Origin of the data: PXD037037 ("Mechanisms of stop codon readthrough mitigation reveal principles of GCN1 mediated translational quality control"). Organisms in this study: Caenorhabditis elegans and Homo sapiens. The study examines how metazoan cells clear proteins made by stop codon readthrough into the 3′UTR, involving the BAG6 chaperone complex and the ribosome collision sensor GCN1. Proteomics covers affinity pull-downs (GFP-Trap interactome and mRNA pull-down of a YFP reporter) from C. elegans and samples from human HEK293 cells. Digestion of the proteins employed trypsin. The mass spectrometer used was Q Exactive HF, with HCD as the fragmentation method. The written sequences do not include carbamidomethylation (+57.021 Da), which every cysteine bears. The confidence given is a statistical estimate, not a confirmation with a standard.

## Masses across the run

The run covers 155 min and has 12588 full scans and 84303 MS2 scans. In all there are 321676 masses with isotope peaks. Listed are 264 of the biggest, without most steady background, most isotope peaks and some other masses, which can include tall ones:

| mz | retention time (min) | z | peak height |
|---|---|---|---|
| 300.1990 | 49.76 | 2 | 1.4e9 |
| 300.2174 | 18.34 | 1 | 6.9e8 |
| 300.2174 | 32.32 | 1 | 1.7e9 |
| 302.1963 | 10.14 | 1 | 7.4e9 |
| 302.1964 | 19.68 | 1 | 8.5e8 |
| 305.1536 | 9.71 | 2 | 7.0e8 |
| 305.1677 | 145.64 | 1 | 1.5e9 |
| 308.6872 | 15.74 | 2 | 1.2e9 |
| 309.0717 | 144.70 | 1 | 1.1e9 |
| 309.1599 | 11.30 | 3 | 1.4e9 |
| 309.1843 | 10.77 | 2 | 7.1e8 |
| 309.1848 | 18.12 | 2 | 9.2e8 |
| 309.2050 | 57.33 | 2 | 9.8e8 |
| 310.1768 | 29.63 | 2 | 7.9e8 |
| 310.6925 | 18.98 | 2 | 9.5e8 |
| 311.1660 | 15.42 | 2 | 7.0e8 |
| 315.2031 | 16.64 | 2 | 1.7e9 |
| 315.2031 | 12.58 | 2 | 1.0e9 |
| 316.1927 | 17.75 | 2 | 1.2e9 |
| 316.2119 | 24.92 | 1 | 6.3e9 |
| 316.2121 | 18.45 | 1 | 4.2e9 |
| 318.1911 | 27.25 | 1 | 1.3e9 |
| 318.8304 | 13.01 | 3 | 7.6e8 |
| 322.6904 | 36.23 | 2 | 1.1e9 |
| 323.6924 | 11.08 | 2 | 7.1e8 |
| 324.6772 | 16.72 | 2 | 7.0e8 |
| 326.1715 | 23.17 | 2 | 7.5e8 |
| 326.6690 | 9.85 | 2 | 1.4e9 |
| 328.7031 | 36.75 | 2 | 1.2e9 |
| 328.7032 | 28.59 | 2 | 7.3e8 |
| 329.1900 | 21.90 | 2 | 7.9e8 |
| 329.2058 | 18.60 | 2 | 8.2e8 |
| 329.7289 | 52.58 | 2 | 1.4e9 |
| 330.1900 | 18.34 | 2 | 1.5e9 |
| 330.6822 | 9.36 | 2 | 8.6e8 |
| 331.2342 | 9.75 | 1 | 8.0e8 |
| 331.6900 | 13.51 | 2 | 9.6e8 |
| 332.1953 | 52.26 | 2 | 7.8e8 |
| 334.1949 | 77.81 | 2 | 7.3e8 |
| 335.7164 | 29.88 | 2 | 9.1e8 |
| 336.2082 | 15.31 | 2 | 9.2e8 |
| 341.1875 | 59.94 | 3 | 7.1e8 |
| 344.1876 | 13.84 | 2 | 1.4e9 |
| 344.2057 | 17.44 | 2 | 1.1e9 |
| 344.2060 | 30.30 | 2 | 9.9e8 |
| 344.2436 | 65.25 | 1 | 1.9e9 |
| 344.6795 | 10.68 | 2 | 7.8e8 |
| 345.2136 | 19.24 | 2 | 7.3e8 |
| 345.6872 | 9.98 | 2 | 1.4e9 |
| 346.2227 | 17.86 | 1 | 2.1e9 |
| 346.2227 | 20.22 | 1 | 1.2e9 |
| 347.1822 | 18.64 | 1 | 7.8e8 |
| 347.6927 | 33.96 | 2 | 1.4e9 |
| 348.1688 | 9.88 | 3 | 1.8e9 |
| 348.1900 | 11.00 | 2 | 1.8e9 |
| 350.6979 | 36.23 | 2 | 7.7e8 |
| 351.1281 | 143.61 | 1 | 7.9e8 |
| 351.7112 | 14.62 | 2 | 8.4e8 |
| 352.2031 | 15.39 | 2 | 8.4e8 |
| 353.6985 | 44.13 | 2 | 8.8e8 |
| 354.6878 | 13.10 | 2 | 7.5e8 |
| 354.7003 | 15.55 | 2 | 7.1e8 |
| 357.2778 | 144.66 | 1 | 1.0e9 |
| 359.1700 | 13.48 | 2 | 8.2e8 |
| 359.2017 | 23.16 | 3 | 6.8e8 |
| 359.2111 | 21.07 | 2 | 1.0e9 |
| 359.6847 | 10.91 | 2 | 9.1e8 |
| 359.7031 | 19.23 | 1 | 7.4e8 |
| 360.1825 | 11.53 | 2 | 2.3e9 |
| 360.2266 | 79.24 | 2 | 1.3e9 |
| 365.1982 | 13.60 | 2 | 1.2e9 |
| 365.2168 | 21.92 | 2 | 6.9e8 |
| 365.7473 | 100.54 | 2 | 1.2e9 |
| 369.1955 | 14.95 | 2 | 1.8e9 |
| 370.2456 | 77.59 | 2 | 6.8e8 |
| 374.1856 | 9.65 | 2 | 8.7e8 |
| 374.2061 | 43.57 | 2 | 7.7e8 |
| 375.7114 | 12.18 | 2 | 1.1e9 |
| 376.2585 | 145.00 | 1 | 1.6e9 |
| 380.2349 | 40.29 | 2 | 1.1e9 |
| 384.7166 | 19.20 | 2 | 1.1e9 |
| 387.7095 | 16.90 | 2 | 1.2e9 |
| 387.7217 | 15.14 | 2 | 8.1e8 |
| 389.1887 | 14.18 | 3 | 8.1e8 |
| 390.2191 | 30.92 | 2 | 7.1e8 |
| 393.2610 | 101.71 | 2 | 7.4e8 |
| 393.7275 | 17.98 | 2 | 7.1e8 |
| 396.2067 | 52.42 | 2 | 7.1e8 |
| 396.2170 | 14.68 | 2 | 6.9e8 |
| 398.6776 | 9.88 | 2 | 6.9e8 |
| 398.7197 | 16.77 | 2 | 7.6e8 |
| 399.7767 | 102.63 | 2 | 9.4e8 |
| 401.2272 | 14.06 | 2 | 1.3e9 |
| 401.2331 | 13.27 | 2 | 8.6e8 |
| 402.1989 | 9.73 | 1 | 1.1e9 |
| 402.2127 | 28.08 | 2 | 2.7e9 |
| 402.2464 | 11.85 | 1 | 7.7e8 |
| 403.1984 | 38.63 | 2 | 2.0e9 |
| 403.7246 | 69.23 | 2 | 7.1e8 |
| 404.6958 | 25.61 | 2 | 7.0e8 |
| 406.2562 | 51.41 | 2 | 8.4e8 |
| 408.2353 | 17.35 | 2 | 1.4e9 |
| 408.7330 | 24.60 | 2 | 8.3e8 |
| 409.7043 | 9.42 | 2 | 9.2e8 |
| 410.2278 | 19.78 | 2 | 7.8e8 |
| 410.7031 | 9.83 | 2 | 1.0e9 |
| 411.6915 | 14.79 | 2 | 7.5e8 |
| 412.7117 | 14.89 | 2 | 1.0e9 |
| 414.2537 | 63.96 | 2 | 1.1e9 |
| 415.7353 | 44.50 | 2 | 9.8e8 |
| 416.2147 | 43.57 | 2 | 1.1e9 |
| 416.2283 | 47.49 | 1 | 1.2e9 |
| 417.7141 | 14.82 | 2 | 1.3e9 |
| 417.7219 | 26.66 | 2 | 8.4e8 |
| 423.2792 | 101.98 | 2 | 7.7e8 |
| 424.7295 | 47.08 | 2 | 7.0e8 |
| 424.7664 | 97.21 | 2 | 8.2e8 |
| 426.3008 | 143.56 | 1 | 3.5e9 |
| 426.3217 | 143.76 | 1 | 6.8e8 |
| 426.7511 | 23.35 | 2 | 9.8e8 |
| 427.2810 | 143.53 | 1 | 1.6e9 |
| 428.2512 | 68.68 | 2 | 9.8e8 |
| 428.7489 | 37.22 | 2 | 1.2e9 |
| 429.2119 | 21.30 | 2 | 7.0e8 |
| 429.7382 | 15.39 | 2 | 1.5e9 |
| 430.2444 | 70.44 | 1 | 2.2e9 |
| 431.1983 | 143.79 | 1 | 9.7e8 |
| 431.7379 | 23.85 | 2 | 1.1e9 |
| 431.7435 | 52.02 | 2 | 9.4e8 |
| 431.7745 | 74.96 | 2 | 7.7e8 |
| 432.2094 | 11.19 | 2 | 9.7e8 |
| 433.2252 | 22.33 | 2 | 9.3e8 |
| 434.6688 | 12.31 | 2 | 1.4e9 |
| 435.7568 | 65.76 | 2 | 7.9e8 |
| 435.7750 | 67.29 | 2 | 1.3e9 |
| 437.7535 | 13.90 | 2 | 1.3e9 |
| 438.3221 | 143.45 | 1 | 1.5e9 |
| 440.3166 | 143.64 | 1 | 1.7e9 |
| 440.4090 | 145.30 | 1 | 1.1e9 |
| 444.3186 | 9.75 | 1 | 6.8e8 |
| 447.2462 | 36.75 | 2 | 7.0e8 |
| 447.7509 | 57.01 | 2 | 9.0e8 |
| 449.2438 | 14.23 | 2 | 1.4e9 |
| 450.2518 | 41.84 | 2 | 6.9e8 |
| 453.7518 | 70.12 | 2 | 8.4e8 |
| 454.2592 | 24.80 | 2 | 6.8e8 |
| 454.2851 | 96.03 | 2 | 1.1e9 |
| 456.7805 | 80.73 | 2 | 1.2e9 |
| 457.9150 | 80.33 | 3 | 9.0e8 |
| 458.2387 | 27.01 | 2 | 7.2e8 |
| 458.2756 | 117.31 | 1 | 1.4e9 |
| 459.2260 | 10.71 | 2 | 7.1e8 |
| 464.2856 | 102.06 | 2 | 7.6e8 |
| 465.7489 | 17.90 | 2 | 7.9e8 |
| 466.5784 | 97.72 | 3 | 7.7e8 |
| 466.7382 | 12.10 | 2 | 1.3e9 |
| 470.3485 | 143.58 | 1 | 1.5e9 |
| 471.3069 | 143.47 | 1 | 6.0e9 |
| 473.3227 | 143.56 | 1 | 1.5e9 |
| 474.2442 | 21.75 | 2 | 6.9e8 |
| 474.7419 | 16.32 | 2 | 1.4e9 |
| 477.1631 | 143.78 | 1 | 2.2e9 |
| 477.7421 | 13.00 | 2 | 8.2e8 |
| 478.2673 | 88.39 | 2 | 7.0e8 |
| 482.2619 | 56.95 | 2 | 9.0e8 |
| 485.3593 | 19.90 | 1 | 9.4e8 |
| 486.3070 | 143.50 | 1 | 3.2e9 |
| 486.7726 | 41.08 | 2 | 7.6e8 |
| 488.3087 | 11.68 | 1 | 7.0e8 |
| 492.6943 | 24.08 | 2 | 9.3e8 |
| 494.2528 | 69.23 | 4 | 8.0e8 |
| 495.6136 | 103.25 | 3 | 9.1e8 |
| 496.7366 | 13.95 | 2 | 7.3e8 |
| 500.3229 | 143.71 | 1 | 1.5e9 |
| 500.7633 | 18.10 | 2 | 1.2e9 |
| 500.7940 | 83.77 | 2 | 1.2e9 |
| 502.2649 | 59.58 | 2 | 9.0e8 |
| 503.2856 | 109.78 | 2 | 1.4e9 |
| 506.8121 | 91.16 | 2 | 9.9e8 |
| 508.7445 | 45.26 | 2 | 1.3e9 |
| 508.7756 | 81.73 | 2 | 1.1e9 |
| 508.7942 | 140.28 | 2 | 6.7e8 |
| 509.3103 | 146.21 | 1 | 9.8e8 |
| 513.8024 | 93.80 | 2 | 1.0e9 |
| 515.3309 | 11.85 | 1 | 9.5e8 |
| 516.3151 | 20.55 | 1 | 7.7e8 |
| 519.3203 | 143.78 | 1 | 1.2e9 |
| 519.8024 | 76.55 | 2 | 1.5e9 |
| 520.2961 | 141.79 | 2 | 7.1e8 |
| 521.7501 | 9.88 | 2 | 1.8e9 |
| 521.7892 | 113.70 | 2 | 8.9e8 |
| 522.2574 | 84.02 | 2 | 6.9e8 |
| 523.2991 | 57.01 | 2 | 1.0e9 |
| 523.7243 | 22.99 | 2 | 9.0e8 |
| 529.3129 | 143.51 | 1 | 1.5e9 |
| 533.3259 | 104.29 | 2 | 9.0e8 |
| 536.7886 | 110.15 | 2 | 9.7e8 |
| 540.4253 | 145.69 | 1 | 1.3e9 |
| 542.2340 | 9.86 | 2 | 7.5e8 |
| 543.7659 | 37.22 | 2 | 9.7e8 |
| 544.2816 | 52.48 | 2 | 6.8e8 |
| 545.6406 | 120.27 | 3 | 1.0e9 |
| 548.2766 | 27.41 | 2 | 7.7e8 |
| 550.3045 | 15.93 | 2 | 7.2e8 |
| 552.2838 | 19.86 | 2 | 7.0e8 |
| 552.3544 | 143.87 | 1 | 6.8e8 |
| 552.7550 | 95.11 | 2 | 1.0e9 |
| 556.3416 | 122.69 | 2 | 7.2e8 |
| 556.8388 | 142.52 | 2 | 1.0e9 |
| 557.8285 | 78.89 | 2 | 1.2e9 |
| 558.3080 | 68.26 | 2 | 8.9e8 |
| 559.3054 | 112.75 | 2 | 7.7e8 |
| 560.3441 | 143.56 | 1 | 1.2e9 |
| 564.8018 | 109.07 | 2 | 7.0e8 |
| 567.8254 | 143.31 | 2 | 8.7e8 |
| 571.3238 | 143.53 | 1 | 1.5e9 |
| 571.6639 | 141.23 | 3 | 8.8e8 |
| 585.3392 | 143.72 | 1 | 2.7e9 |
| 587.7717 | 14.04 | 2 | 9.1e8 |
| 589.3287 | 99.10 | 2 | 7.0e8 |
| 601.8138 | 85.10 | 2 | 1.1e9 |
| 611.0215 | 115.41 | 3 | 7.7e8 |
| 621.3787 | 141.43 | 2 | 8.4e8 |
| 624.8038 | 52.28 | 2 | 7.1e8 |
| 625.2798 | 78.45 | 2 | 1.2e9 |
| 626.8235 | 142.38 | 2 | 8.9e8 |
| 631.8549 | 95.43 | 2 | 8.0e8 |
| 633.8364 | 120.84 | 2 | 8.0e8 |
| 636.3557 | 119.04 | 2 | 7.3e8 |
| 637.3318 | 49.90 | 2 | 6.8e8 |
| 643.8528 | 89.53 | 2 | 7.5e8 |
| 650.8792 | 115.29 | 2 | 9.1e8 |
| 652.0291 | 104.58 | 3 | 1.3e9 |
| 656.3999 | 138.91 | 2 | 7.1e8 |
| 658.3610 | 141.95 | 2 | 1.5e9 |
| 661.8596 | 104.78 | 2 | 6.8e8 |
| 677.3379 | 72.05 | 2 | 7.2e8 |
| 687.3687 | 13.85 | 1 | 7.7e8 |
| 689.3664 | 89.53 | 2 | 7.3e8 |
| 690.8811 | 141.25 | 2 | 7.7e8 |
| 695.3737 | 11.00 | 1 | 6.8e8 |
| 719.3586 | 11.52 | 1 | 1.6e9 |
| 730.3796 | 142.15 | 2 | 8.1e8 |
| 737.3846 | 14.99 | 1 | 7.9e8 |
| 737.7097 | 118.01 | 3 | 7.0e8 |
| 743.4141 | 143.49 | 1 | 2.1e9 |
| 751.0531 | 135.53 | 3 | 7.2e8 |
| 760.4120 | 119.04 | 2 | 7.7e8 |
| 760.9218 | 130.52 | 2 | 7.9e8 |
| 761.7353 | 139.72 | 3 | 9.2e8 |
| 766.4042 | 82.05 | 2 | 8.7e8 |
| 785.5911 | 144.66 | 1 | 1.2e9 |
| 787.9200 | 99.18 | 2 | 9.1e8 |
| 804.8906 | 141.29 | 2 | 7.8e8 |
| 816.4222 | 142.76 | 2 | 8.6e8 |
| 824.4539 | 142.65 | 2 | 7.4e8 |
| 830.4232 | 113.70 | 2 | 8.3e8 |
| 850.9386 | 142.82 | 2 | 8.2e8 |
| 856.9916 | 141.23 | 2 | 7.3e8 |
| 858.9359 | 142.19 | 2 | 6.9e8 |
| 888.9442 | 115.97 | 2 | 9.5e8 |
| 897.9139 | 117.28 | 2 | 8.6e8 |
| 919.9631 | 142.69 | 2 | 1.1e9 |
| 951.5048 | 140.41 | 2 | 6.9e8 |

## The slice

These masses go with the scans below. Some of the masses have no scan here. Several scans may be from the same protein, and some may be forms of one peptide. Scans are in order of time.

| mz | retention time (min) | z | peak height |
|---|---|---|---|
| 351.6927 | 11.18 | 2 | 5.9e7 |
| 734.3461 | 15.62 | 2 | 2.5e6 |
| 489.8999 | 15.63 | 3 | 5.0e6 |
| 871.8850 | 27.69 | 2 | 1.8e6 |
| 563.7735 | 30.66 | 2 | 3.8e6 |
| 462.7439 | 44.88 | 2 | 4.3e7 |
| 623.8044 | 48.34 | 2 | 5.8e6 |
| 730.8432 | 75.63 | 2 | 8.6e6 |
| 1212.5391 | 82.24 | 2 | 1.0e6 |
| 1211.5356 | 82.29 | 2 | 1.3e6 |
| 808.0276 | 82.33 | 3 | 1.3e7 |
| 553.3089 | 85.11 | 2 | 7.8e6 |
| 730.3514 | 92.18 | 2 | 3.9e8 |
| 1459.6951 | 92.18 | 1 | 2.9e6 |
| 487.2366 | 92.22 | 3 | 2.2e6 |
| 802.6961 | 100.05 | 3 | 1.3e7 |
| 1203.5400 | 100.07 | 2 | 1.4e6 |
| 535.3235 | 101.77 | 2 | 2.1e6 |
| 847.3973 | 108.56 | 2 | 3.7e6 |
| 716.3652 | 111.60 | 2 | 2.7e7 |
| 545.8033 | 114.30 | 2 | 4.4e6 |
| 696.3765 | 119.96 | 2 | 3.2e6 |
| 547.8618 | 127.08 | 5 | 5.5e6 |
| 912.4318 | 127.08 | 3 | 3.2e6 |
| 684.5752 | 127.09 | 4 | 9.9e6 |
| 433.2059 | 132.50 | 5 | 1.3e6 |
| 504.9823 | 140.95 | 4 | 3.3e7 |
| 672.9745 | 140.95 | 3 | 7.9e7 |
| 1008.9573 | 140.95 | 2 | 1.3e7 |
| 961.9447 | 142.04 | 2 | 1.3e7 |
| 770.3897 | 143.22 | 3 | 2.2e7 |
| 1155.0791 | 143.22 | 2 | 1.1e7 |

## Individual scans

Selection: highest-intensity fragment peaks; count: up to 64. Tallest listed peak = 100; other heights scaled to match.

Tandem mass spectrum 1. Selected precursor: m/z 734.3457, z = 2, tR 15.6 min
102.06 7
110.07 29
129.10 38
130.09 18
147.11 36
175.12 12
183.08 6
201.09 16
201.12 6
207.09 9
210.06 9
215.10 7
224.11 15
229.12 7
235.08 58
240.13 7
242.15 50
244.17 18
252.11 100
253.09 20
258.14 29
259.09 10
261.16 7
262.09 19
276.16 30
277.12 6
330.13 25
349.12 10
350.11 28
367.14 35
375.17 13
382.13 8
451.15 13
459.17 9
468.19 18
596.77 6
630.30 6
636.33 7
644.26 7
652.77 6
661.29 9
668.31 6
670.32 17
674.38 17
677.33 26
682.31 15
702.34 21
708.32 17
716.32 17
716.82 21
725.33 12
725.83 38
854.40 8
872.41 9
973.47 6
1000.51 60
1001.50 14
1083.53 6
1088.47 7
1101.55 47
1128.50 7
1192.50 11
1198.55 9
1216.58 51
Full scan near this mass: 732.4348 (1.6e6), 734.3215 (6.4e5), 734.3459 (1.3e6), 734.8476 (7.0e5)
Top candidate: NHDTPNDRELEK
Estimated confidence: firm
Source protein: Association with the SNF1 complex (ASC) domain-containing protein (aakb-2, Q9NAH7)
Assigned peaks: 102.06: imm E, 110.07: imm H, 129.10: y1-H2O, 130.09: y1-NH3, 147.11: y1, 224.11: a2, 235.08: b2-NH3, 252.11: b2, 253.09: internal HD, 258.14: y2-H2O, 276.16: y2, 349.12: b3-H2O, 350.11: b3-NH3, 367.14: b3, 451.15: b4-NH3, 468.19: b4, 596.77: b10^2+, 661.29: b11^2+, 668.31: y11-H2O^2+, 674.38: y5, 677.33: y11^2+, 725.33: p-H2O^2+, 725.83: p-NH3^2+, 1000.51: y8, 1101.55: y9, 1216.58: y10

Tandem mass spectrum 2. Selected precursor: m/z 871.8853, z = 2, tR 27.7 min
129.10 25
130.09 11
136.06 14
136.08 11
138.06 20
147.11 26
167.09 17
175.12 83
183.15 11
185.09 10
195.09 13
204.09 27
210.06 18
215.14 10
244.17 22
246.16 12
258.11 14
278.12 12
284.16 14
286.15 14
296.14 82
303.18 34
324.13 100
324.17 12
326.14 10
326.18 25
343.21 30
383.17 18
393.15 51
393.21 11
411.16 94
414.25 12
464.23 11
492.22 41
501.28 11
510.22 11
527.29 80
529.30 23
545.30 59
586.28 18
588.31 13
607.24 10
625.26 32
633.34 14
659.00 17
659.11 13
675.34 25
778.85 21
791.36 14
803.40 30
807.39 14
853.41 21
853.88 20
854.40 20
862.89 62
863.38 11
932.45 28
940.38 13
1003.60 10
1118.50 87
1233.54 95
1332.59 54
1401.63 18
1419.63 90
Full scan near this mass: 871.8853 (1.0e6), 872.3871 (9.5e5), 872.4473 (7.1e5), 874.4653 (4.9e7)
Top candidate: (+42.01)-SGHSVDGEEQSSSAPAR
Estimated confidence: firm
Source protein: E3 ubiquitin-protein ligase UBR5 (ubr-5, G5EDT9)
Assigned peaks: 167.09: internal GH-CO, 175.12: y1, 195.09: internal GH, 246.16: y2, 258.11: internal EQ, 296.14: a3, 324.13: b3, 324.17: internal HSV, 326.18: y3-NH3, 343.21: y3, 383.17: a4, 393.15: b4-H2O, 411.16: b4, 414.25: y4, 492.22: b5-H2O, 501.28: y5, 510.22: b5, 588.31: y6, 607.24: b6-H2O, 625.26: b6, 675.34: y7, 778.85: y15^2+, 803.40: y8, 862.89: p-H2O^2+, 863.38: p-NH3^2+, 932.45: y9, 940.38: b9, 1118.50: y11, 1233.54: y12, 1332.59: y13, 1401.63: y14-H2O, 1419.63: y14

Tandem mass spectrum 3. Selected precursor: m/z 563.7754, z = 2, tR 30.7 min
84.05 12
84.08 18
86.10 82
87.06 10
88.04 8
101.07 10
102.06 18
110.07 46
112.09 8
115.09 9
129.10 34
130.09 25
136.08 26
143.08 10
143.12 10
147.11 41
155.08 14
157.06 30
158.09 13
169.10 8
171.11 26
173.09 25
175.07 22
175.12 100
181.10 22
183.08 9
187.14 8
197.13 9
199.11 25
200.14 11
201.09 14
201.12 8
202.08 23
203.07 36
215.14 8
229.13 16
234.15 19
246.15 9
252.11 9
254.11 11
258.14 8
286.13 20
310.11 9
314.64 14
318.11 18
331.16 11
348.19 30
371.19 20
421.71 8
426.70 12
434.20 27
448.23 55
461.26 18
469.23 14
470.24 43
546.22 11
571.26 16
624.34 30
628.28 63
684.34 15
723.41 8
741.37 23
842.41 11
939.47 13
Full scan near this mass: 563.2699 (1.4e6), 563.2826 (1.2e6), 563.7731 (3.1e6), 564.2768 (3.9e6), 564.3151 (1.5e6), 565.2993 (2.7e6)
Top candidate: SDSNVYINSK
Estimated confidence: firm
Source protein: C-1-tetrahydrofolate synthase, cytoplasmic (dao-3, Q21285)
Assigned peaks: 84.08: imm K-NH3, 86.10: imm L/I, 87.06: imm N, 88.04: imm D, 129.10: y1-H2O, 130.09: y1-NH3, 136.08: imm Y, 147.11: y1, 175.07: a2, 203.07: b2, 234.15: y2, 331.16: y3-NH3, 348.19: y3, 624.34: y5, 723.41: y6

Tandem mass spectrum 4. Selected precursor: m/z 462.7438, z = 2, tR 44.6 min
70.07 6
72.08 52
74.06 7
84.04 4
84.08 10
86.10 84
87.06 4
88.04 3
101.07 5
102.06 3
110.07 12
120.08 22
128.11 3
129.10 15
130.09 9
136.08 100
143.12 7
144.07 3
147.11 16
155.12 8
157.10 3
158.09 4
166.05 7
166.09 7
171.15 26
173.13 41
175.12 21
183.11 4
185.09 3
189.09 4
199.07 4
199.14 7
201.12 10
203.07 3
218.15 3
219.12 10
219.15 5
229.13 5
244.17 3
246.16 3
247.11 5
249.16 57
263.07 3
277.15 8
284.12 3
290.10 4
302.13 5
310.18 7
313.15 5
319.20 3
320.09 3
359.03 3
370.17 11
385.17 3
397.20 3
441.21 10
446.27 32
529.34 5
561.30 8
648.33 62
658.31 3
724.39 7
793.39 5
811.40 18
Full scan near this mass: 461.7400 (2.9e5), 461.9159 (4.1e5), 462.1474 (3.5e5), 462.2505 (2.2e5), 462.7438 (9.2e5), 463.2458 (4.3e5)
Top candidate: LYSDSLAR
Estimated confidence: firm
Source protein: Rab GDP dissociation inhibitor (gdi-1, Q2V4S2)
Assigned peaks: 86.10: imm L/I, 88.04: imm D, 136.08: imm Y, 158.09: y1-NH3, 173.13: internal SL-CO, 175.12: y1, 183.11: internal SL-H2O, 201.12: internal SL, 203.07: internal SD, 229.13: y2-NH3, 246.16: y2, 249.16: a2, 277.15: b2, 290.10: internal SDS, 446.27: y4, 561.30: y5, 648.33: y6, 793.39: y7-H2O, 811.40: y7

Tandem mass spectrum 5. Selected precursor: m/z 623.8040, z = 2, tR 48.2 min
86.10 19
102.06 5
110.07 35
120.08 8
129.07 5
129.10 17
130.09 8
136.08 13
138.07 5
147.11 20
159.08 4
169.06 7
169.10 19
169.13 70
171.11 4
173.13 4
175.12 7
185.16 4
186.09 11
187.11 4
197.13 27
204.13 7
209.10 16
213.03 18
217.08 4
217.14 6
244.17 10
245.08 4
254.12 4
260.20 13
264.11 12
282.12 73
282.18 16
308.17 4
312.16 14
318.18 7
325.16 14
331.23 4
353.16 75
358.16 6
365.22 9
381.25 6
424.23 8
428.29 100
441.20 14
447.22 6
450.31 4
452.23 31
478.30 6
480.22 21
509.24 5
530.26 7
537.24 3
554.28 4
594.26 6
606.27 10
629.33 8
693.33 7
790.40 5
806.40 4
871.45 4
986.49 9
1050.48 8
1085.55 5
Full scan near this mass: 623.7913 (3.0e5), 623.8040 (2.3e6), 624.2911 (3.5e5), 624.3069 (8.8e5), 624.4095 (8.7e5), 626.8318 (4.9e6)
Top candidate: PVDEIVM(+15.99)ENGK
Estimated confidence: firm
Source protein: Rab GDP dissociation inhibitor (gdi-1, Q2V4S2)
Assigned peaks: 86.10: imm L/I, 102.06: imm E, 129.10: y1-H2O, 130.09: y1-NH3, 147.11: y1, 169.13: a2, 187.11: y2-NH3, 197.13: b2, 204.13: y2, 312.16: b3, 318.18: y3, 358.16: internal DEI, 441.20: b4, 447.22: y4, 530.26: y5-CH4SO, 554.28: b5, 594.26: y5, 629.33: y6-CH4SO, 693.33: y6, 806.40: y7, 986.49: y9-CH4SO, 1050.48: y9, 1085.55: y10-CH4SO

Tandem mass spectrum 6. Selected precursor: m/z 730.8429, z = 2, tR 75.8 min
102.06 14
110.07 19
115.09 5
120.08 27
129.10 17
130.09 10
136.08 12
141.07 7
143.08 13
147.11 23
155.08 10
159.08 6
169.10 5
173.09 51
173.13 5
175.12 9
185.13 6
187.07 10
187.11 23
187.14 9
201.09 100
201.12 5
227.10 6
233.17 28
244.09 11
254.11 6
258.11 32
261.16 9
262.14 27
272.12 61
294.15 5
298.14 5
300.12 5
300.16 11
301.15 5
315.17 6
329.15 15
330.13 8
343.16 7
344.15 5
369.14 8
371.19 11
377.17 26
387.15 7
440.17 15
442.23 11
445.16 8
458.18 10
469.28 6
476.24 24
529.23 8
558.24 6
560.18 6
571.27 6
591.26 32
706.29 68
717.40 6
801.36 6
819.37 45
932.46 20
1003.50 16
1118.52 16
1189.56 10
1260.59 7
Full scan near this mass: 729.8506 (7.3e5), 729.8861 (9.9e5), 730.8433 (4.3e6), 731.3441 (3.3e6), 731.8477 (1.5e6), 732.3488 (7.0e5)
Top candidate: AEAADALIN(+0.98)DVDDK
Estimated confidence: firm
Source protein: Cytochrome c domain-containing protein (cyc-1, Q18853)
Assigned peaks: 102.06: imm E, 115.09: internal AA-CO, 129.10: y1-H2O, 130.09: y1-NH3, 143.08: internal AA, 147.11: y1, 159.08: internal AD-CO, 173.09: a2, 185.13: internal AL, 187.07: internal AD, 201.09: b2, 254.11: b3-H2O, 258.11: internal AAD, 262.14: y2, 272.12: b3, 300.16: internal DAL, 315.17: a4, 329.15: internal AADA, 330.13: internal N(+0.98)DV, 343.16: b4, 344.15: internal IN(+0.98)D, 371.19: internal ADAL, 377.17: y3, 387.15: internal EAAD, 440.17: b5-H2O, 445.16: internal N(+0.98)DVD, 458.18: b5, 476.24: y4, 529.23: b6, 591.26: y5, 706.29: y6, 801.36: y7-H2O, 819.37: y7, 932.46: y8, 1003.50: y9, 1118.52: y10, 1189.56: y11, 1260.59: y12

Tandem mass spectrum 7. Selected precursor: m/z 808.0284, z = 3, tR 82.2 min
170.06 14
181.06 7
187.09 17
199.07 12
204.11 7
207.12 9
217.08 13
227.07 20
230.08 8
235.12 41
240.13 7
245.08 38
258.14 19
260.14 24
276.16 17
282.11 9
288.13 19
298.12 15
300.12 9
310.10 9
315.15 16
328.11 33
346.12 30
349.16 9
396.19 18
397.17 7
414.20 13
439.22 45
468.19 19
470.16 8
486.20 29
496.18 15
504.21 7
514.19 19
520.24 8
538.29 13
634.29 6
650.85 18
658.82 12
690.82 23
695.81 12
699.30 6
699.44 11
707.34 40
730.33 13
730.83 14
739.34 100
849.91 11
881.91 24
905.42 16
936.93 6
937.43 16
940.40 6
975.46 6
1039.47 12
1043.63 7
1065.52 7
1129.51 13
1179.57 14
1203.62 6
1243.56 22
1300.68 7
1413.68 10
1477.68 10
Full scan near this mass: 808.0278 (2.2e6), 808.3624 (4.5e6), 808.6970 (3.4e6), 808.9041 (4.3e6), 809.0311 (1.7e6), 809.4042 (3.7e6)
Top candidate: EDTWQGLDPHNSTM(+15.99)QQVYEK
Estimated confidence: firm
Source protein: Rab GDP dissociation inhibitor (gdi-1, Q2V4S2)
Assigned peaks: 207.12: internal PH-CO, 217.08: a2, 227.07: b2-H2O, 235.12: internal PH, 245.08: b2, 258.14: y2-H2O, 260.14: internal TW-CO, 276.16: y2, 288.13: internal TW, 315.15: internal WQ, 328.11: b3-H2O, 346.12: b3, 349.16: internal PHN, 414.20: internal QGLD, 439.22: y3, 514.19: b4-H2O, 538.29: y4, 658.82: y11-CH4SO^2+, 690.82: y11^2+, 707.34: y12-CH4SO^2+, 730.33: y12-H2O^2+, 730.83: y12-NH3^2+, 739.34: y12^2+, 849.91: y15-CH4SO^2+, 881.91: y15^2+, 936.93: y16-H2O^2+, 937.43: y16-NH3^2+, 1065.52: y9-CH4SO, 1129.51: y9, 1179.57: y10-CH4SO, 1243.56: y10, 1413.68: y12-CH4SO, 1477.68: y12

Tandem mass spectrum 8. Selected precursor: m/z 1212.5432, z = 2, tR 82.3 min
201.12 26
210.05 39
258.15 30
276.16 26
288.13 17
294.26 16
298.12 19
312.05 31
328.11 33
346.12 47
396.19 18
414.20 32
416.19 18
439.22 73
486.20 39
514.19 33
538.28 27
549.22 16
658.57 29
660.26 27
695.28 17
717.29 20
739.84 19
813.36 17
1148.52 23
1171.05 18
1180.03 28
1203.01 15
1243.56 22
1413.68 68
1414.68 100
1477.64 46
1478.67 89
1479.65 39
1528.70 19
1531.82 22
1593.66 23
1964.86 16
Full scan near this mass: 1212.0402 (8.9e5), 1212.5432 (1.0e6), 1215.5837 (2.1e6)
Top candidate: EDTWQGLDPHNSTM(+15.99)QQVYEK picked at isotope +2
Estimated confidence: fair
Could also be: EDTWQGLDPHN(+0.98)STM(+15.99)QQVYEK picked at isotope +1, speculative
Either deamidation, or the instrument picked a heavier isotope.
Source protein: Rab GDP dissociation inhibitor (gdi-1, Q2V4S2), if the peptide is right
Assigned peaks for the first candidate: 258.15: y2-H2O, 276.16: y2, 328.11: b3-H2O, 346.12: b3, 414.20: internal QGLD, 416.19: internal TWQ, 439.22: y3, 514.19: b4-H2O, 538.28: y4, 660.26: b5, 717.29: b6, 1243.56: y10, 1413.68: y12-CH4SO, 1414.68: y12-CH4SO iso1, 1528.70: y13-CH4SO

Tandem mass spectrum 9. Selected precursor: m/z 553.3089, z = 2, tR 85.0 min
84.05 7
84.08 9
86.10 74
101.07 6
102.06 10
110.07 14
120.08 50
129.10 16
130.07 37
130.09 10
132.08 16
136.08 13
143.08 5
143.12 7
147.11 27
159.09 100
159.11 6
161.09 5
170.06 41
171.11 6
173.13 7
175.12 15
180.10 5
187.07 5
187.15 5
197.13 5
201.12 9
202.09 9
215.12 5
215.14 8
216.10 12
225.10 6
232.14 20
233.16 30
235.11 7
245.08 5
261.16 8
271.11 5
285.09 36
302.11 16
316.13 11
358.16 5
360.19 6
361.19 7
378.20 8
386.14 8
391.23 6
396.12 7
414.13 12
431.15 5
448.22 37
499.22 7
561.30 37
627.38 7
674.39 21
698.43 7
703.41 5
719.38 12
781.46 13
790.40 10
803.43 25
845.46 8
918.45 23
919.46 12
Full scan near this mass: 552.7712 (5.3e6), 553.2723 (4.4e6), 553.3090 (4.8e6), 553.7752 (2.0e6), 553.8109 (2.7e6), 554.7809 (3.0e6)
Top candidate: FLM(+15.99)ANGPLVK
Estimated confidence: good
Source protein: Rab GDP dissociation inhibitor (gdi-1, Q2V4S2)
Assigned peaks: 84.08: imm K-NH3, 86.10: imm L/I, 120.08: imm F, 129.10: y1-H2O, 130.09: y1-NH3, 147.11: y1, 233.16: a2, 261.16: b2, 627.38: y6, 698.43: y7, 781.46: y8-CH4SO, 845.46: y8
Likely co-fragmented peptide: WDELLSEGR, 2+, precursor 552.77. Ions: 175.12: y1, 232.14: y2, 302.11: b2, 448.22: y4, 561.30: y5, 674.39: y6, 803.43: y7

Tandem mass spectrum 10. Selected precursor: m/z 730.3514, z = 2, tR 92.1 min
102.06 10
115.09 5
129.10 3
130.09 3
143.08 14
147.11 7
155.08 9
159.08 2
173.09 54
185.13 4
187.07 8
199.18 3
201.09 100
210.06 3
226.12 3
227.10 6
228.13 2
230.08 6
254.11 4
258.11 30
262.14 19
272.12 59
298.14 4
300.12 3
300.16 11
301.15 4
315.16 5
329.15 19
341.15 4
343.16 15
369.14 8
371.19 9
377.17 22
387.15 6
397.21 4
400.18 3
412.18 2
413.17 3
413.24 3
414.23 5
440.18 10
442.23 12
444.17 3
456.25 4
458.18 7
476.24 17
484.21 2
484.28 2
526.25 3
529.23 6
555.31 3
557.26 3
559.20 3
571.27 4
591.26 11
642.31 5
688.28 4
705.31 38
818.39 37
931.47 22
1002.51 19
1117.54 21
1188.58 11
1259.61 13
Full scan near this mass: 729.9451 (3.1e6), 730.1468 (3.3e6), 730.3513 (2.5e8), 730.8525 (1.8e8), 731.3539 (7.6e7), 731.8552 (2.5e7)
Compared with scan 6, this peptide measures about 0.98 Da lighter. Recurring here: scan 6's b4, b5, b6, y1, y2, y3, y4 and y5. Moved by the same mass: that scan's y6 to 705.31, y7 to 818.39, y8 to 931.47, y9 to 1002.51, y10 to 1117.54.
Top candidate: AEAADALINDVDDK
Estimated confidence: firm
Source protein: Cytochrome c domain-containing protein (cyc-1, Q18853)
Assigned peaks: 102.06: imm E, 115.09: internal AA-CO, 129.10: y1-H2O, 130.09: y1-NH3, 143.08: internal AA, 147.11: y1, 159.08: internal AD-CO, 173.09: a2, 185.13: internal AL, 187.07: internal AD, 201.09: b2, 228.13: internal IN, 230.08: internal ND, 254.11: b3-H2O, 258.11: internal AAD, 262.14: y2, 272.12: b3, 300.16: internal DAL, 315.16: a4, 329.15: internal NDV, 343.16: b4, 371.19: internal ADAL, 377.17: y3, 387.15: internal EAAD, 413.24: internal DALI, 440.18: b5-H2O, 442.23: internal INDV, 444.17: internal NDVD, 456.25: internal LIND, 458.18: b5, 476.24: y4, 529.23: b6, 591.26: y5, 642.31: b7, 688.28: y6-NH3, 705.31: y6, 818.39: y7, 931.47: y8, 1002.51: y9, 1117.54: y10, 1188.58: y11, 1259.61: y12

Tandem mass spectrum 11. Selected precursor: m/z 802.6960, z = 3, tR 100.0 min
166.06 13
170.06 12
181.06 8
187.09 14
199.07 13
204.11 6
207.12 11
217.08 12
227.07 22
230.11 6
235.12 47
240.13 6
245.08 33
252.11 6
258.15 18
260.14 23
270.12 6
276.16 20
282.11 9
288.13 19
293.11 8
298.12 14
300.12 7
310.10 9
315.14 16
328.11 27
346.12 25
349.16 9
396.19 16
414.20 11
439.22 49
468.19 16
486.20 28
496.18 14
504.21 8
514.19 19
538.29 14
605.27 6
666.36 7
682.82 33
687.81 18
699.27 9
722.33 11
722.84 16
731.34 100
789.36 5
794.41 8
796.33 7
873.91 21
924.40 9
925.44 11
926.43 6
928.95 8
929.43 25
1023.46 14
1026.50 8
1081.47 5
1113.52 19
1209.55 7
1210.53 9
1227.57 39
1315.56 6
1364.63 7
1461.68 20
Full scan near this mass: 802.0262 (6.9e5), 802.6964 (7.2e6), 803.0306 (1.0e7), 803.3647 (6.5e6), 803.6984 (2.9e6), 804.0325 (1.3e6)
Relative to scan 7, this peptide measures about 16.00 Da lighter. The peaks in common include that scan's b2, b3, y2, y3 and y4. Moved by the same mass, divided by the ion's charge: scan 7's y9 to 1113.52, y10 to 1227.57, y11^2+ to 682.82, y12 to 1461.68, y12^2+ to 731.34.
Top candidate: EDTWQGLDPHNSTMQQVYEK
Estimated confidence: firm
Source protein: Rab GDP dissociation inhibitor (gdi-1, Q2V4S2)
Assigned peaks: 207.12: internal PH-CO, 217.08: a2, 227.07: b2-H2O, 235.12: internal PH, 245.08: b2, 252.11: internal HN, 258.15: y2-H2O, 260.14: internal TW-CO, 270.12: internal TW-H2O, 276.16: y2, 288.13: internal TW, 293.11: internal YE, 315.14: internal WQ, 328.11: b3-H2O, 346.12: b3, 349.16: internal PHN, 414.20: internal QGLD, 439.22: y3, 514.19: b4-H2O, 538.29: y4, 682.82: y11^2+, 699.27: b6-H2O, 722.33: y12-H2O^2+, 722.84: y12-H2O^2+ iso1, 731.34: y12^2+, 794.41: y6, 873.91: y15^2+, 925.44: y7, 929.43: y16-NH3^2+, 1026.50: y8, 1113.52: y9, 1209.55: y10-H2O, 1227.57: y10, 1364.63: y11, 1461.68: y12

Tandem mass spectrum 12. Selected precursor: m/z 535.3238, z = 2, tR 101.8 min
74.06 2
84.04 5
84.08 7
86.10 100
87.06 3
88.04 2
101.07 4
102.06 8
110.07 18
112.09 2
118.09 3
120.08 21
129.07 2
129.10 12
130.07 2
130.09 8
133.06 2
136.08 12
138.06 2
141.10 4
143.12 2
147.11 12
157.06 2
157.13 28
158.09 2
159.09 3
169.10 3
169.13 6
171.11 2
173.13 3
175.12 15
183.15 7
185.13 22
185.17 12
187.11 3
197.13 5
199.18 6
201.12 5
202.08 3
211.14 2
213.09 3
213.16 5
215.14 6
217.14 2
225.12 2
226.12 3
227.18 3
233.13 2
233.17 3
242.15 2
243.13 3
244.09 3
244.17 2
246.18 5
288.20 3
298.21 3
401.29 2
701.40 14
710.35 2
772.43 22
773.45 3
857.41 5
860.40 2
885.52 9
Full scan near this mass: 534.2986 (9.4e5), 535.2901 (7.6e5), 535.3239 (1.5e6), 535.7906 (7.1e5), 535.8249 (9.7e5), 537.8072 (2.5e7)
Top candidate: ALIAGNELLR
Estimated confidence: fair
Source protein: E3 ubiquitin-protein ligase UBR5 (ubr-5, G5EDT9), if the peptide is right
Assigned peaks: 84.04: imm E-H2O, 86.10: imm L/I, 87.06: imm N, 101.07: internal AG-CO, 102.06: imm E, 112.09: imm R-NH3, 129.07: internal AG, 157.13: a2, 158.09: y1-NH3, 175.12: y1, 185.13: b2, 199.18: internal LI-CO, 215.14: internal EL-CO, 225.12: internal EL-H2O, 227.18: internal LI, 242.15: internal IAG, 243.13: internal EL, 244.09: internal NE, 288.20: y2, 298.21: b3, 401.29: y3, 701.40: y6, 772.43: y7, 885.52: y8

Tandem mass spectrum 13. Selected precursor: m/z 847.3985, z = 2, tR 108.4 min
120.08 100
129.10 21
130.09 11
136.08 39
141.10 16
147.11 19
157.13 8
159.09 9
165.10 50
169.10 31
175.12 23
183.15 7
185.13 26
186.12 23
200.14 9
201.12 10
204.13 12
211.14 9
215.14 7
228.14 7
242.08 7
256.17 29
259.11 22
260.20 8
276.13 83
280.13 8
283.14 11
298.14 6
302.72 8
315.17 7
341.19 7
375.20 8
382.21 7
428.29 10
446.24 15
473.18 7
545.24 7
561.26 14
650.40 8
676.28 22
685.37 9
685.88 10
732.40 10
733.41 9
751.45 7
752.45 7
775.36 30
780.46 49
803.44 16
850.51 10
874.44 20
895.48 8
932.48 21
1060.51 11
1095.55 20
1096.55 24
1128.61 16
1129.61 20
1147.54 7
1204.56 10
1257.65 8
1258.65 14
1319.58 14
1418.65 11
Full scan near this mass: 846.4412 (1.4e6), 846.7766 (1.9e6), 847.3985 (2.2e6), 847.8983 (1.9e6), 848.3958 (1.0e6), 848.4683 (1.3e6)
Top candidate: FQVDGSWVVDDNQGK
Estimated confidence: firm
Source protein: Association with the SNF1 complex (ASC) domain-containing protein (aakb-2, Q9NAH7)
Assigned peaks: 120.08: imm F, 129.10: y1-H2O, 130.09: y1-NH3, 147.11: y1, 159.09: imm W, 186.12: y2-H2O, 204.13: y2, 259.11: b2-NH3, 276.13: b2, 315.17: y3-NH3, 375.20: b3, 446.24: y4, 561.26: y5, 676.28: y6, 775.36: y7, 874.44: y8, 1060.51: y9, 1147.54: y10, 1204.56: y11, 1319.58: y12, 1418.65: y13

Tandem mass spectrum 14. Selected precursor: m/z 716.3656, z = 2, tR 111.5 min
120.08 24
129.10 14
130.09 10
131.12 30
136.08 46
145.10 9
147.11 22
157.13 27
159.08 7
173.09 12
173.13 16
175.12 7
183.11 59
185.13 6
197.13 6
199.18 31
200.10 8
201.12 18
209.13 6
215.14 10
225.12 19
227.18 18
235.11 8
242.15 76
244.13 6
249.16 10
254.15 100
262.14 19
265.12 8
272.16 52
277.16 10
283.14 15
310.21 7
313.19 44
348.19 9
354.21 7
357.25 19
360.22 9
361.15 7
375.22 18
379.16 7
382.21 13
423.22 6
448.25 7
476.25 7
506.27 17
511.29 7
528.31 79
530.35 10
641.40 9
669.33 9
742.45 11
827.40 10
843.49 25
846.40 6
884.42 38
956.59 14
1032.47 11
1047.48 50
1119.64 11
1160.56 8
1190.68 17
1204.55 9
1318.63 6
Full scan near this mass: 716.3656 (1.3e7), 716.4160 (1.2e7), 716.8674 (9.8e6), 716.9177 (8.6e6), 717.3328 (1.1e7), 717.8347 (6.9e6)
Top candidate: LSAIYGGTYMLDK
Estimated confidence: firm
Source protein: Rab GDP dissociation inhibitor (gdi-1, Q2V4S2)
Assigned peaks: 129.10: y1-H2O, 130.09: y1-NH3, 136.08: imm Y, 147.11: y1, 157.13: internal AI-CO, 159.08: internal SA, 173.13: a2, 183.11: b2-H2O, 185.13: internal AI, 201.12: b2, 244.13: y2-H2O, 249.16: internal IY-CO, 254.15: b3-H2O, 262.14: y2, 265.12: internal TY, 272.16: b3, 277.16: internal IY, 348.19: internal AIY, 375.22: y3, 379.16: internal YGGT, 506.27: y4, 669.33: y5, 827.40: y7, 884.42: y8, 1047.48: y9, 1160.56: y10, 1318.63: y12

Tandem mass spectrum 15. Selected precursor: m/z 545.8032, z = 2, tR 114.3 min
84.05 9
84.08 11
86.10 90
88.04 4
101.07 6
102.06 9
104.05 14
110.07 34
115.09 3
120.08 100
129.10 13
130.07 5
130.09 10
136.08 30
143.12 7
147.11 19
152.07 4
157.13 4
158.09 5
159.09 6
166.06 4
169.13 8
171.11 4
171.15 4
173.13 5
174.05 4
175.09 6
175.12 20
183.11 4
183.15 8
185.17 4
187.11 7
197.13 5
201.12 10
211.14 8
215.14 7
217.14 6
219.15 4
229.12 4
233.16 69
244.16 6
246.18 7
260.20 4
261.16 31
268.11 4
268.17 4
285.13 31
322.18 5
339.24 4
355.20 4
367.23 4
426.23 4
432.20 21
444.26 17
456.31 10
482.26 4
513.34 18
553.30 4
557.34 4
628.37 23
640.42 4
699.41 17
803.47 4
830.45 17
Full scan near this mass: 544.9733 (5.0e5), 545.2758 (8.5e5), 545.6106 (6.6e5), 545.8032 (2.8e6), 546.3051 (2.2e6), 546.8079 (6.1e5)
Relative to scan 9, the neutral mass is about 15.01 Da lighter. Recurring here: that scan's b2 and y1. Moved by the same mass: that scan's y8 to 830.45.
Top candidate: FLMAN(+0.98)GPLVK
Estimated confidence: firm
Source protein: Rab GDP dissociation inhibitor (gdi-1, Q2V4S2)
Assigned peaks: 84.08: imm K-NH3, 86.10: imm L/I, 104.05: imm M, 120.08: imm F, 129.10: y1-H2O, 130.09: y1-NH3, 147.11: y1, 183.15: internal PL-CO, 211.14: internal PL, 233.16: a2, 246.18: y2, 261.16: b2, 268.17: internal GPL, 367.23: internal GPLV, 513.34: y5, 628.37: y6, 699.41: y7, 830.45: y8

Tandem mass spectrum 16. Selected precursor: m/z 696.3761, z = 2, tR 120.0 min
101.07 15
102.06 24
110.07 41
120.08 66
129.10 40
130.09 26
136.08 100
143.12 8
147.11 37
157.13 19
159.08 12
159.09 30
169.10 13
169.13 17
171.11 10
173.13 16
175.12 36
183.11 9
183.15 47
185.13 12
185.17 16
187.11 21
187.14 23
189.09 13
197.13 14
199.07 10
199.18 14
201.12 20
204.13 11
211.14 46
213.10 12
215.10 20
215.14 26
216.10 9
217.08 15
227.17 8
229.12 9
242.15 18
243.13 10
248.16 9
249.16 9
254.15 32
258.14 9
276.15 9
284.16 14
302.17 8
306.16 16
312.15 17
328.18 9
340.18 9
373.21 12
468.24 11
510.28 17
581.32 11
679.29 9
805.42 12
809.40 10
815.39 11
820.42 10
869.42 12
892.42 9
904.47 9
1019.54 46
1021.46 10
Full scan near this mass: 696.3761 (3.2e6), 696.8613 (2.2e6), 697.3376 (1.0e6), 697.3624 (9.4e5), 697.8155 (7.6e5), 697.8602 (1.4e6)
Top candidate: ASLTPLEQLYEK
Estimated confidence: fair
Source protein: Rab GDP dissociation inhibitor (gdi-1, Q2V4S2), if the peptide is right
Assigned peaks: 101.07: imm Q, 102.06: imm E, 129.10: y1-H2O, 130.09: y1-NH3, 136.08: imm Y, 147.11: y1, 159.08: b2, 254.15: b3-H2O, 258.14: y2-H2O, 276.15: y2, 302.17: internal SLT, 340.18: internal PLE, 373.21: b4, 468.24: internal PLEQ, 510.28: y8^2+, 809.40: y6, 904.47: y7-H2O, 1019.54: y8

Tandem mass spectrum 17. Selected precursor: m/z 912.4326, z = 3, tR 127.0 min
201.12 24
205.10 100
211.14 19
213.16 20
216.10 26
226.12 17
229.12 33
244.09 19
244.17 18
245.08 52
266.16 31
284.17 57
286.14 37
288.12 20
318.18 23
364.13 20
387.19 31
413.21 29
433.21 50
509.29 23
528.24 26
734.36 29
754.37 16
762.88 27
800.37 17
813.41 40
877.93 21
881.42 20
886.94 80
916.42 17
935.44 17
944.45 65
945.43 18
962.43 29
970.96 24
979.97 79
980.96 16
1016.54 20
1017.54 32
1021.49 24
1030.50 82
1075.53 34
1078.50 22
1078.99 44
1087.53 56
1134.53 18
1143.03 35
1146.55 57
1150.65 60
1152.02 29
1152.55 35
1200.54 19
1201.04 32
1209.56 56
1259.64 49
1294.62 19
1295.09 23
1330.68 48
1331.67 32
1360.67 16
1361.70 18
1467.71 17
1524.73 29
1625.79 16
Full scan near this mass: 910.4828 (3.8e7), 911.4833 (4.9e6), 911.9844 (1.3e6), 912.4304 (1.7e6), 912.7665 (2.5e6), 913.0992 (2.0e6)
Top candidate: FGLDENTADFTGHALALYRDDEHK
Estimated confidence: firm
Source protein: Rab GDP dissociation inhibitor (gdi-1, Q2V4S2)
Assigned peaks: 201.12: internal LD-CO, 205.10: b2, 216.10: internal NT, 229.12: internal LD, 244.09: internal EN, 245.08: internal DE, 266.16: y2-H2O, 284.17: y2, 288.12: internal TAD, 318.18: b3, 413.21: y3, 433.21: b4, 528.24: y4, 734.36: y12^2+, 754.37: y13-NH3^2+, 762.88: y13^2+, 813.41: y14^2+, 877.93: y15-H2O^2+, 886.94: y15^2+, 935.44: y16-H2O^2+, 944.45: y16^2+, 962.43: y7, 970.96: y17-H2O^2+, 979.97: y17^2+, 1021.49: y18-H2O^2+, 1030.50: y18^2+, 1075.53: y8, 1078.50: y19-H2O^2+, 1078.99: y19-NH3^2+, 1087.53: y19^2+, 1143.03: y20-H2O^2+, 1146.55: y9, 1152.02: y20^2+, 1200.54: y21-H2O^2+, 1201.04: y21-NH3^2+, 1209.56: y21^2+, 1259.64: y10, 1294.62: y23^2+, 1295.09: b23^2+, 1330.68: y11, 1524.73: y13, 1625.79: y14

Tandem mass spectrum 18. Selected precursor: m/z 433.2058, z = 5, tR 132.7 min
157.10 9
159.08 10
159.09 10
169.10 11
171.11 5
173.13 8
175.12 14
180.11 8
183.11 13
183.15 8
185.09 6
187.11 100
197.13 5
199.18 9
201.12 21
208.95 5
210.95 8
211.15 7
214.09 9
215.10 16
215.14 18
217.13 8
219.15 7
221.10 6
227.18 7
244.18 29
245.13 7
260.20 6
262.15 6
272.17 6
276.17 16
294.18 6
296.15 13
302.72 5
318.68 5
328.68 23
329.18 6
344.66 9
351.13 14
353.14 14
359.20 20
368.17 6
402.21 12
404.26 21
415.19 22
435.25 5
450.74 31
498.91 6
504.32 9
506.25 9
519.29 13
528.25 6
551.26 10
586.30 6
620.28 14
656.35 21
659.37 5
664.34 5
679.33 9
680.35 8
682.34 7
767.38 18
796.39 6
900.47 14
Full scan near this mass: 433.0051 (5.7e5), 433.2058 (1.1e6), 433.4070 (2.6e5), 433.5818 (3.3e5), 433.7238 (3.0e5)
Top candidate: DVSAFM(+15.99)HWAAEPFHDTRK picked at isotope +1
Estimated confidence: good
Could also be: DVSAFMH(+15.99)WAAEPFHDTRK picked at isotope +1, speculative
The doubt is over which residue is modified.
Source protein: Cytochrome c domain-containing protein (cyc-1, Q18853)
Assigned peaks for the first candidate: 159.09: imm W, 187.11: a2, 215.10: b2, 328.68: y5^2+, 402.21: y6^2+, 404.26: y3, 450.74: y7^2+, 498.91: y12^3+, 506.25: y8-H2O^2+, 519.29: y4, 586.30: y10^2+, 656.35: y5, 679.33: y11^2+, 900.47: y7

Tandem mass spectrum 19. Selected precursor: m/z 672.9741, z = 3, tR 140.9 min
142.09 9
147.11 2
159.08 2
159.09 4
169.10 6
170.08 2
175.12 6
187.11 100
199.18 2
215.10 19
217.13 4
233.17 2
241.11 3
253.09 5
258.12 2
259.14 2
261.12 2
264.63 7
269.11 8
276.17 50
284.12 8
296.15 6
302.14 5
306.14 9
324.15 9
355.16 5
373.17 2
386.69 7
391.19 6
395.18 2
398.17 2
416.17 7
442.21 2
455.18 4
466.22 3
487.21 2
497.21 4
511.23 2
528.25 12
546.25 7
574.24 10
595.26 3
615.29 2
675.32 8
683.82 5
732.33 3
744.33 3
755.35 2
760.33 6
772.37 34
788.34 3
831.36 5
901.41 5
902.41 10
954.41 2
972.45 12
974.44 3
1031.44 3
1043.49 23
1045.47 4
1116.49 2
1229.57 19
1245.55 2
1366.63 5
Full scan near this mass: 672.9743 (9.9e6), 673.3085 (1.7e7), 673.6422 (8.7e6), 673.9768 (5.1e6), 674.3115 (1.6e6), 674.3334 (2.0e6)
Top candidate: DVSAFMHWAAEPFHDTR
Estimated confidence: firm
Source protein: Cytochrome c domain-containing protein (cyc-1, Q18853)
Assigned peaks: 159.08: internal SA, 159.09: imm W, 175.12: y1, 187.11: a2, 215.10: b2, 241.11: internal MH-CO, 253.09: internal HD, 258.12: internal WA, 259.14: y2-NH3, 264.63: y4^2+, 269.11: internal MH, 276.17: y2, 284.12: b3-H2O, 296.15: internal HW-CO, 302.14: b3, 306.14: internal SAF, 324.15: internal HW, 355.16: b4-H2O, 373.17: b4, 386.69: y6^2+, 391.19: y3, 395.18: internal HWA, 416.17: internal FMH, 442.21: y7-H2O^2+, 455.18: internal MHW, 487.21: internal AFMH, 497.21: internal PFHD, 511.23: y4-NH3, 528.25: y4, 615.29: y10^2+, 675.32: y5, 683.82: y11^2+, 755.35: y6-NH3, 772.37: y6, 788.34: b7, 901.41: y7, 972.45: y8, 1043.49: y9, 1116.49: b10, 1229.57: y10, 1245.55: b11, 1366.63: y11

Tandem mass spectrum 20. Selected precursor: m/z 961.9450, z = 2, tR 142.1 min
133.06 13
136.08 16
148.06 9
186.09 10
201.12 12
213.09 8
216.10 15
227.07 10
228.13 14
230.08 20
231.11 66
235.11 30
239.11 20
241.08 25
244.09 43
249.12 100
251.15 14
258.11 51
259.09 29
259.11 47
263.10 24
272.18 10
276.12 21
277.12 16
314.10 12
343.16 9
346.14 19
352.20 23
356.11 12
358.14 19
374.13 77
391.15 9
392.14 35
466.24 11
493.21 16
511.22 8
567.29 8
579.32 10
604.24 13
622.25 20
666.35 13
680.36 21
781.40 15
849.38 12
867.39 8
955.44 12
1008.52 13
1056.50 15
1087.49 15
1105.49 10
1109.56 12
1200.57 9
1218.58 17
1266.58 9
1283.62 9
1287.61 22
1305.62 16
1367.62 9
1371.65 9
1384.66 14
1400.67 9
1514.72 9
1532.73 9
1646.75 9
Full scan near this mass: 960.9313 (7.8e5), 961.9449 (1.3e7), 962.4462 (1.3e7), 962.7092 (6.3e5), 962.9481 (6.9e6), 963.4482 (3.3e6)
Top candidate: EFDFTNITHLSLNDQE
Estimated confidence: firm
Source protein: Rab GDP dissociation inhibitor (gdi-1, Q2V4S2)
Assigned peaks: 148.06: y1, 201.12: internal LS, 216.10: internal TN, 228.13: internal NI, 230.08: internal ND, 235.11: internal FD-CO, 239.11: internal TH, 244.09: internal DQ, 249.12: a2, 251.15: internal HL, 258.11: y2-H2O, 259.09: y2-NH3, 259.11: b2-H2O, 263.10: internal FD, 276.12: y2, 277.12: b2, 343.16: internal LND, 352.20: internal ITH, 358.14: internal NDQ, 374.13: b3-H2O, 391.15: y3, 392.14: b3, 466.24: internal NITH, 511.22: internal FDFT, 622.25: b5-H2O, 849.38: b7-H2O, 867.39: b7, 955.44: y8, 1056.50: y9, 1087.49: b9-H2O, 1105.49: b9, 1200.57: b10-H2O, 1218.58: b10, 1266.58: y11-NH3, 1283.62: y11, 1287.61: b11-H2O, 1305.62: b11, 1384.66: y12, 1400.67: b12-H2O, 1514.72: b13-H2O, 1532.73: b13, 1646.75: y14

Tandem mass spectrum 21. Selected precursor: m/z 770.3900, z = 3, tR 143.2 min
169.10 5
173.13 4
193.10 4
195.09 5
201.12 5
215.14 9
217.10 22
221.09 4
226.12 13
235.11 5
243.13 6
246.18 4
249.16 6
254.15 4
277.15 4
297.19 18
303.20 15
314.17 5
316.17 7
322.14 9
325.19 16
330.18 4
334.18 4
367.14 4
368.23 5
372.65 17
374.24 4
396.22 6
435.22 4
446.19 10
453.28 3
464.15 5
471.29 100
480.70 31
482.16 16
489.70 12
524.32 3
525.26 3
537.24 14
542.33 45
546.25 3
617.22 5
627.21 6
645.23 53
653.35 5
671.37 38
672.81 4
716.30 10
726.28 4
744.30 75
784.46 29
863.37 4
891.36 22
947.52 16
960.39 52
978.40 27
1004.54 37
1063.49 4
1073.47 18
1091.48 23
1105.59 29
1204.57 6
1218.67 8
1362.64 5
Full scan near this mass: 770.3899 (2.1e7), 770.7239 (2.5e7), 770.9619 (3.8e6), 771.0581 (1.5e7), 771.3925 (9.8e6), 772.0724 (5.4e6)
Top candidate: HGGDDYVFSLLTGYLEAPAGVK
Estimated confidence: firm
Source protein: Cytochrome c domain-containing protein (cyc-1, Q18853)
Assigned peaks: 169.10: internal AP, 173.13: internal SL-CO, 193.10: internal GY-CO, 195.09: b2, 201.12: internal SL, 215.14: internal LT, 217.10: internal FS-H2O, 221.09: internal GY, 226.12: internal PAG, 235.11: internal FS, 243.13: internal LE, 246.18: y2, 249.16: internal YL-CO, 277.15: internal YL, 303.20: y3, 314.17: internal LEA, 316.17: internal VFS-H2O, 322.14: internal TGY, 325.19: internal PAGV, 334.18: internal VFS, 367.14: b4, 372.65: b7^2+, 374.24: y4, 435.22: internal LTGY, 446.19: b8^2+, 464.15: b5-H2O, 471.29: y5, 480.70: b9-H2O^2+, 482.16: b5, 489.70: b9^2+, 537.24: b10-H2O^2+, 542.33: y6, 627.21: b6-H2O, 645.23: b6, 671.37: y7, 672.81: b13-H2O^2+, 716.30: a7, 726.28: b7-H2O, 744.30: b7, 784.46: y8, 863.37: a8, 891.36: b8, 947.52: y9, 960.39: b9-H2O, 978.40: b9, 1004.54: y10, 1063.49: a10, 1073.47: b10-H2O, 1091.48: b10, 1105.59: y11, 1204.57: b11, 1218.67: y12, 1362.64: b13

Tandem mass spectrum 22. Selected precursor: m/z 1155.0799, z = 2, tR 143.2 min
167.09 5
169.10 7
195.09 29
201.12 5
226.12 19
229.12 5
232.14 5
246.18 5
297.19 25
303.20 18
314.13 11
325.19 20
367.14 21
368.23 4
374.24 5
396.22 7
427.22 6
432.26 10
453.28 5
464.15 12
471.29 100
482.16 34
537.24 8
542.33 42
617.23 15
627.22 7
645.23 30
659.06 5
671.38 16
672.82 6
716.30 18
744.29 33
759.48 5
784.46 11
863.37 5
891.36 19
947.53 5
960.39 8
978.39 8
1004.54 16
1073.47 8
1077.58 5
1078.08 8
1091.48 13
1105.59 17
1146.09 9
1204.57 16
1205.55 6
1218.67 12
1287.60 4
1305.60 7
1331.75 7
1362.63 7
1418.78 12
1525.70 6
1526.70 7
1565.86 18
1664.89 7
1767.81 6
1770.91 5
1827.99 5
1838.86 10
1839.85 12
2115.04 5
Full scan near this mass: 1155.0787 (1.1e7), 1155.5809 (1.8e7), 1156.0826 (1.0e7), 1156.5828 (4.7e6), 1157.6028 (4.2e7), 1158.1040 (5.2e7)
Same neutral mass as scan 21, in a different charge state and at about the same time. The peaks in common include scan 21's y5, y6, y7, y8, y9, y10, y11 and y12.
Top candidate: HGGDDYVFSLLTGYLEAPAGVK
Estimated confidence: firm
Source protein: Cytochrome c domain-containing protein (cyc-1, Q18853)
Assigned peaks: 167.09: a2, 169.10: internal AP, 195.09: b2, 201.12: internal SL, 226.12: internal PAG, 246.18: y2, 303.20: y3, 325.19: internal PAGV, 367.14: b4, 374.24: y4, 464.15: b5-H2O, 471.29: y5, 482.16: b5, 542.33: y6, 617.23: a6, 627.22: b6-H2O, 645.23: b6, 671.38: y7, 672.82: b13-H2O^2+, 716.30: a7, 744.29: b7, 784.46: y8, 863.37: a8, 891.36: b8, 947.53: y9, 960.39: b9-H2O, 978.39: b9, 1004.54: y10, 1073.47: b10-H2O, 1091.48: b10, 1105.59: y11, 1146.09: p-H2O^2+, 1204.57: b11, 1218.67: y12, 1287.60: b12-H2O, 1305.60: b12, 1331.75: y13, 1362.63: b13, 1418.78: y14, 1525.70: b14, 1526.70: b14 iso1, 1565.86: y15, 1767.81: b16, 1827.99: y17, 1838.86: b17, 1839.85: b17 iso1, 2115.04: y20

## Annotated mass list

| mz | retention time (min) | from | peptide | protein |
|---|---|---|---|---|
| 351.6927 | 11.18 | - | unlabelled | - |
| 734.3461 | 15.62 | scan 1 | NHDTPNDRELEK | aakb-2 |
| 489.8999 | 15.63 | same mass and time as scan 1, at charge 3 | NHDTPNDRELEK | aakb-2 |
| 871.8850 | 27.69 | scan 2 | (+42.01)-SGHSVDGEEQSSSAPAR | ubr-5 |
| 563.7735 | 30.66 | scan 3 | SDSNVYINSK | dao-3 |
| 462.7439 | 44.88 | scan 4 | LYSDSLAR | gdi-1 |
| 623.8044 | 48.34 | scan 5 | PVDEIVM(+15.99)ENGK | gdi-1 |
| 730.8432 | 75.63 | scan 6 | AEAADALIN(+0.98)DVDDK | cyc-1 |
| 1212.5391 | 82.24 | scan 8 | EDTWQGLDPHNSTM(+15.99)QQVYEK picked at isotope +2 (uncertain) | gdi-1, if the peptide is right |
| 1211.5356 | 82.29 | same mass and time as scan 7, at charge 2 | EDTWQGLDPHNSTM(+15.99)QQVYEK | gdi-1 |
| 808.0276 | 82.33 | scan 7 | EDTWQGLDPHNSTM(+15.99)QQVYEK | gdi-1 |
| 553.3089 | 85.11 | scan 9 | FLM(+15.99)ANGPLVK | gdi-1 |
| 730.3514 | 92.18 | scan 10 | AEAADALINDVDDK | cyc-1 |
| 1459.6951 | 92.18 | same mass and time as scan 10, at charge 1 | AEAADALINDVDDK | cyc-1 |
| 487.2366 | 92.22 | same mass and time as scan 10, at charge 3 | AEAADALINDVDDK | cyc-1 |
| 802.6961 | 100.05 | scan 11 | EDTWQGLDPHNSTMQQVYEK | gdi-1 |
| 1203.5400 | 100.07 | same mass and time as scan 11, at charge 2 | EDTWQGLDPHNSTMQQVYEK | gdi-1 |
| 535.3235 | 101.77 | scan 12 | ALIAGNELLR (uncertain) | ubr-5, if the peptide is right |
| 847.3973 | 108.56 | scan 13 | FQVDGSWVVDDNQGK | aakb-2 |
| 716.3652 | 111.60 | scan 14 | LSAIYGGTYMLDK | gdi-1 |
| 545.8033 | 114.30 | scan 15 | FLMAN(+0.98)GPLVK | gdi-1 |
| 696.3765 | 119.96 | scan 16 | ASLTPLEQLYEK (uncertain) | gdi-1, if the peptide is right |
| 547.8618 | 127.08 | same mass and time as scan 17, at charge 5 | FGLDENTADFTGHALALYRDDEHK | gdi-1 |
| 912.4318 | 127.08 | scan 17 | FGLDENTADFTGHALALYRDDEHK | gdi-1 |
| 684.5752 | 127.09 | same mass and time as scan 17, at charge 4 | FGLDENTADFTGHALALYRDDEHK | gdi-1 |
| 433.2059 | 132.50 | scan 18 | DVSAFM(+15.99)HWAAEPFHDTRK picked at isotope +1 (site uncertain) | cyc-1 |
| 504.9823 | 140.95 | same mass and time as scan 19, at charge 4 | DVSAFMHWAAEPFHDTR | cyc-1 |
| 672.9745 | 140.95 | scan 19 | DVSAFMHWAAEPFHDTR | cyc-1 |
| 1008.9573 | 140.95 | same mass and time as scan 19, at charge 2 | DVSAFMHWAAEPFHDTR | cyc-1 |
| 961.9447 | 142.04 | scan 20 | EFDFTNITHLSLNDQE | gdi-1 |
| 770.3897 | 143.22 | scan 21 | HGGDDYVFSLLTGYLEAPAGVK | cyc-1 |
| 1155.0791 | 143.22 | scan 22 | HGGDDYVFSLLTGYLEAPAGVK | cyc-1 |

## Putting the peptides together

- Scans 1 and 13: 2 peptides of Association with the SNF1 complex (ASC) domain-containing protein (aakb-2, Q9NAH7). These scans cover residues 115-129 and 176-187 of its 274 residues.
- Scans 4, 5, 7, 9, 11, 14, 15, 17 and 20: 7 peptides of Rab GDP dissociation inhibitor (gdi-1, Q2V4S2). These scans cover residues 81-90, 156-199, 212-219, 242-265 and 444-459 of its 459 residues. Scans 8 and 16 may belong here too.
- Scans 6, 10, 18, 19, 21 and 22: 4 peptides of Cytochrome c domain-containing protein (cyc-1, Q18853). These scans cover residues 100-113, 157-178 and 221-238 of its 285 residues.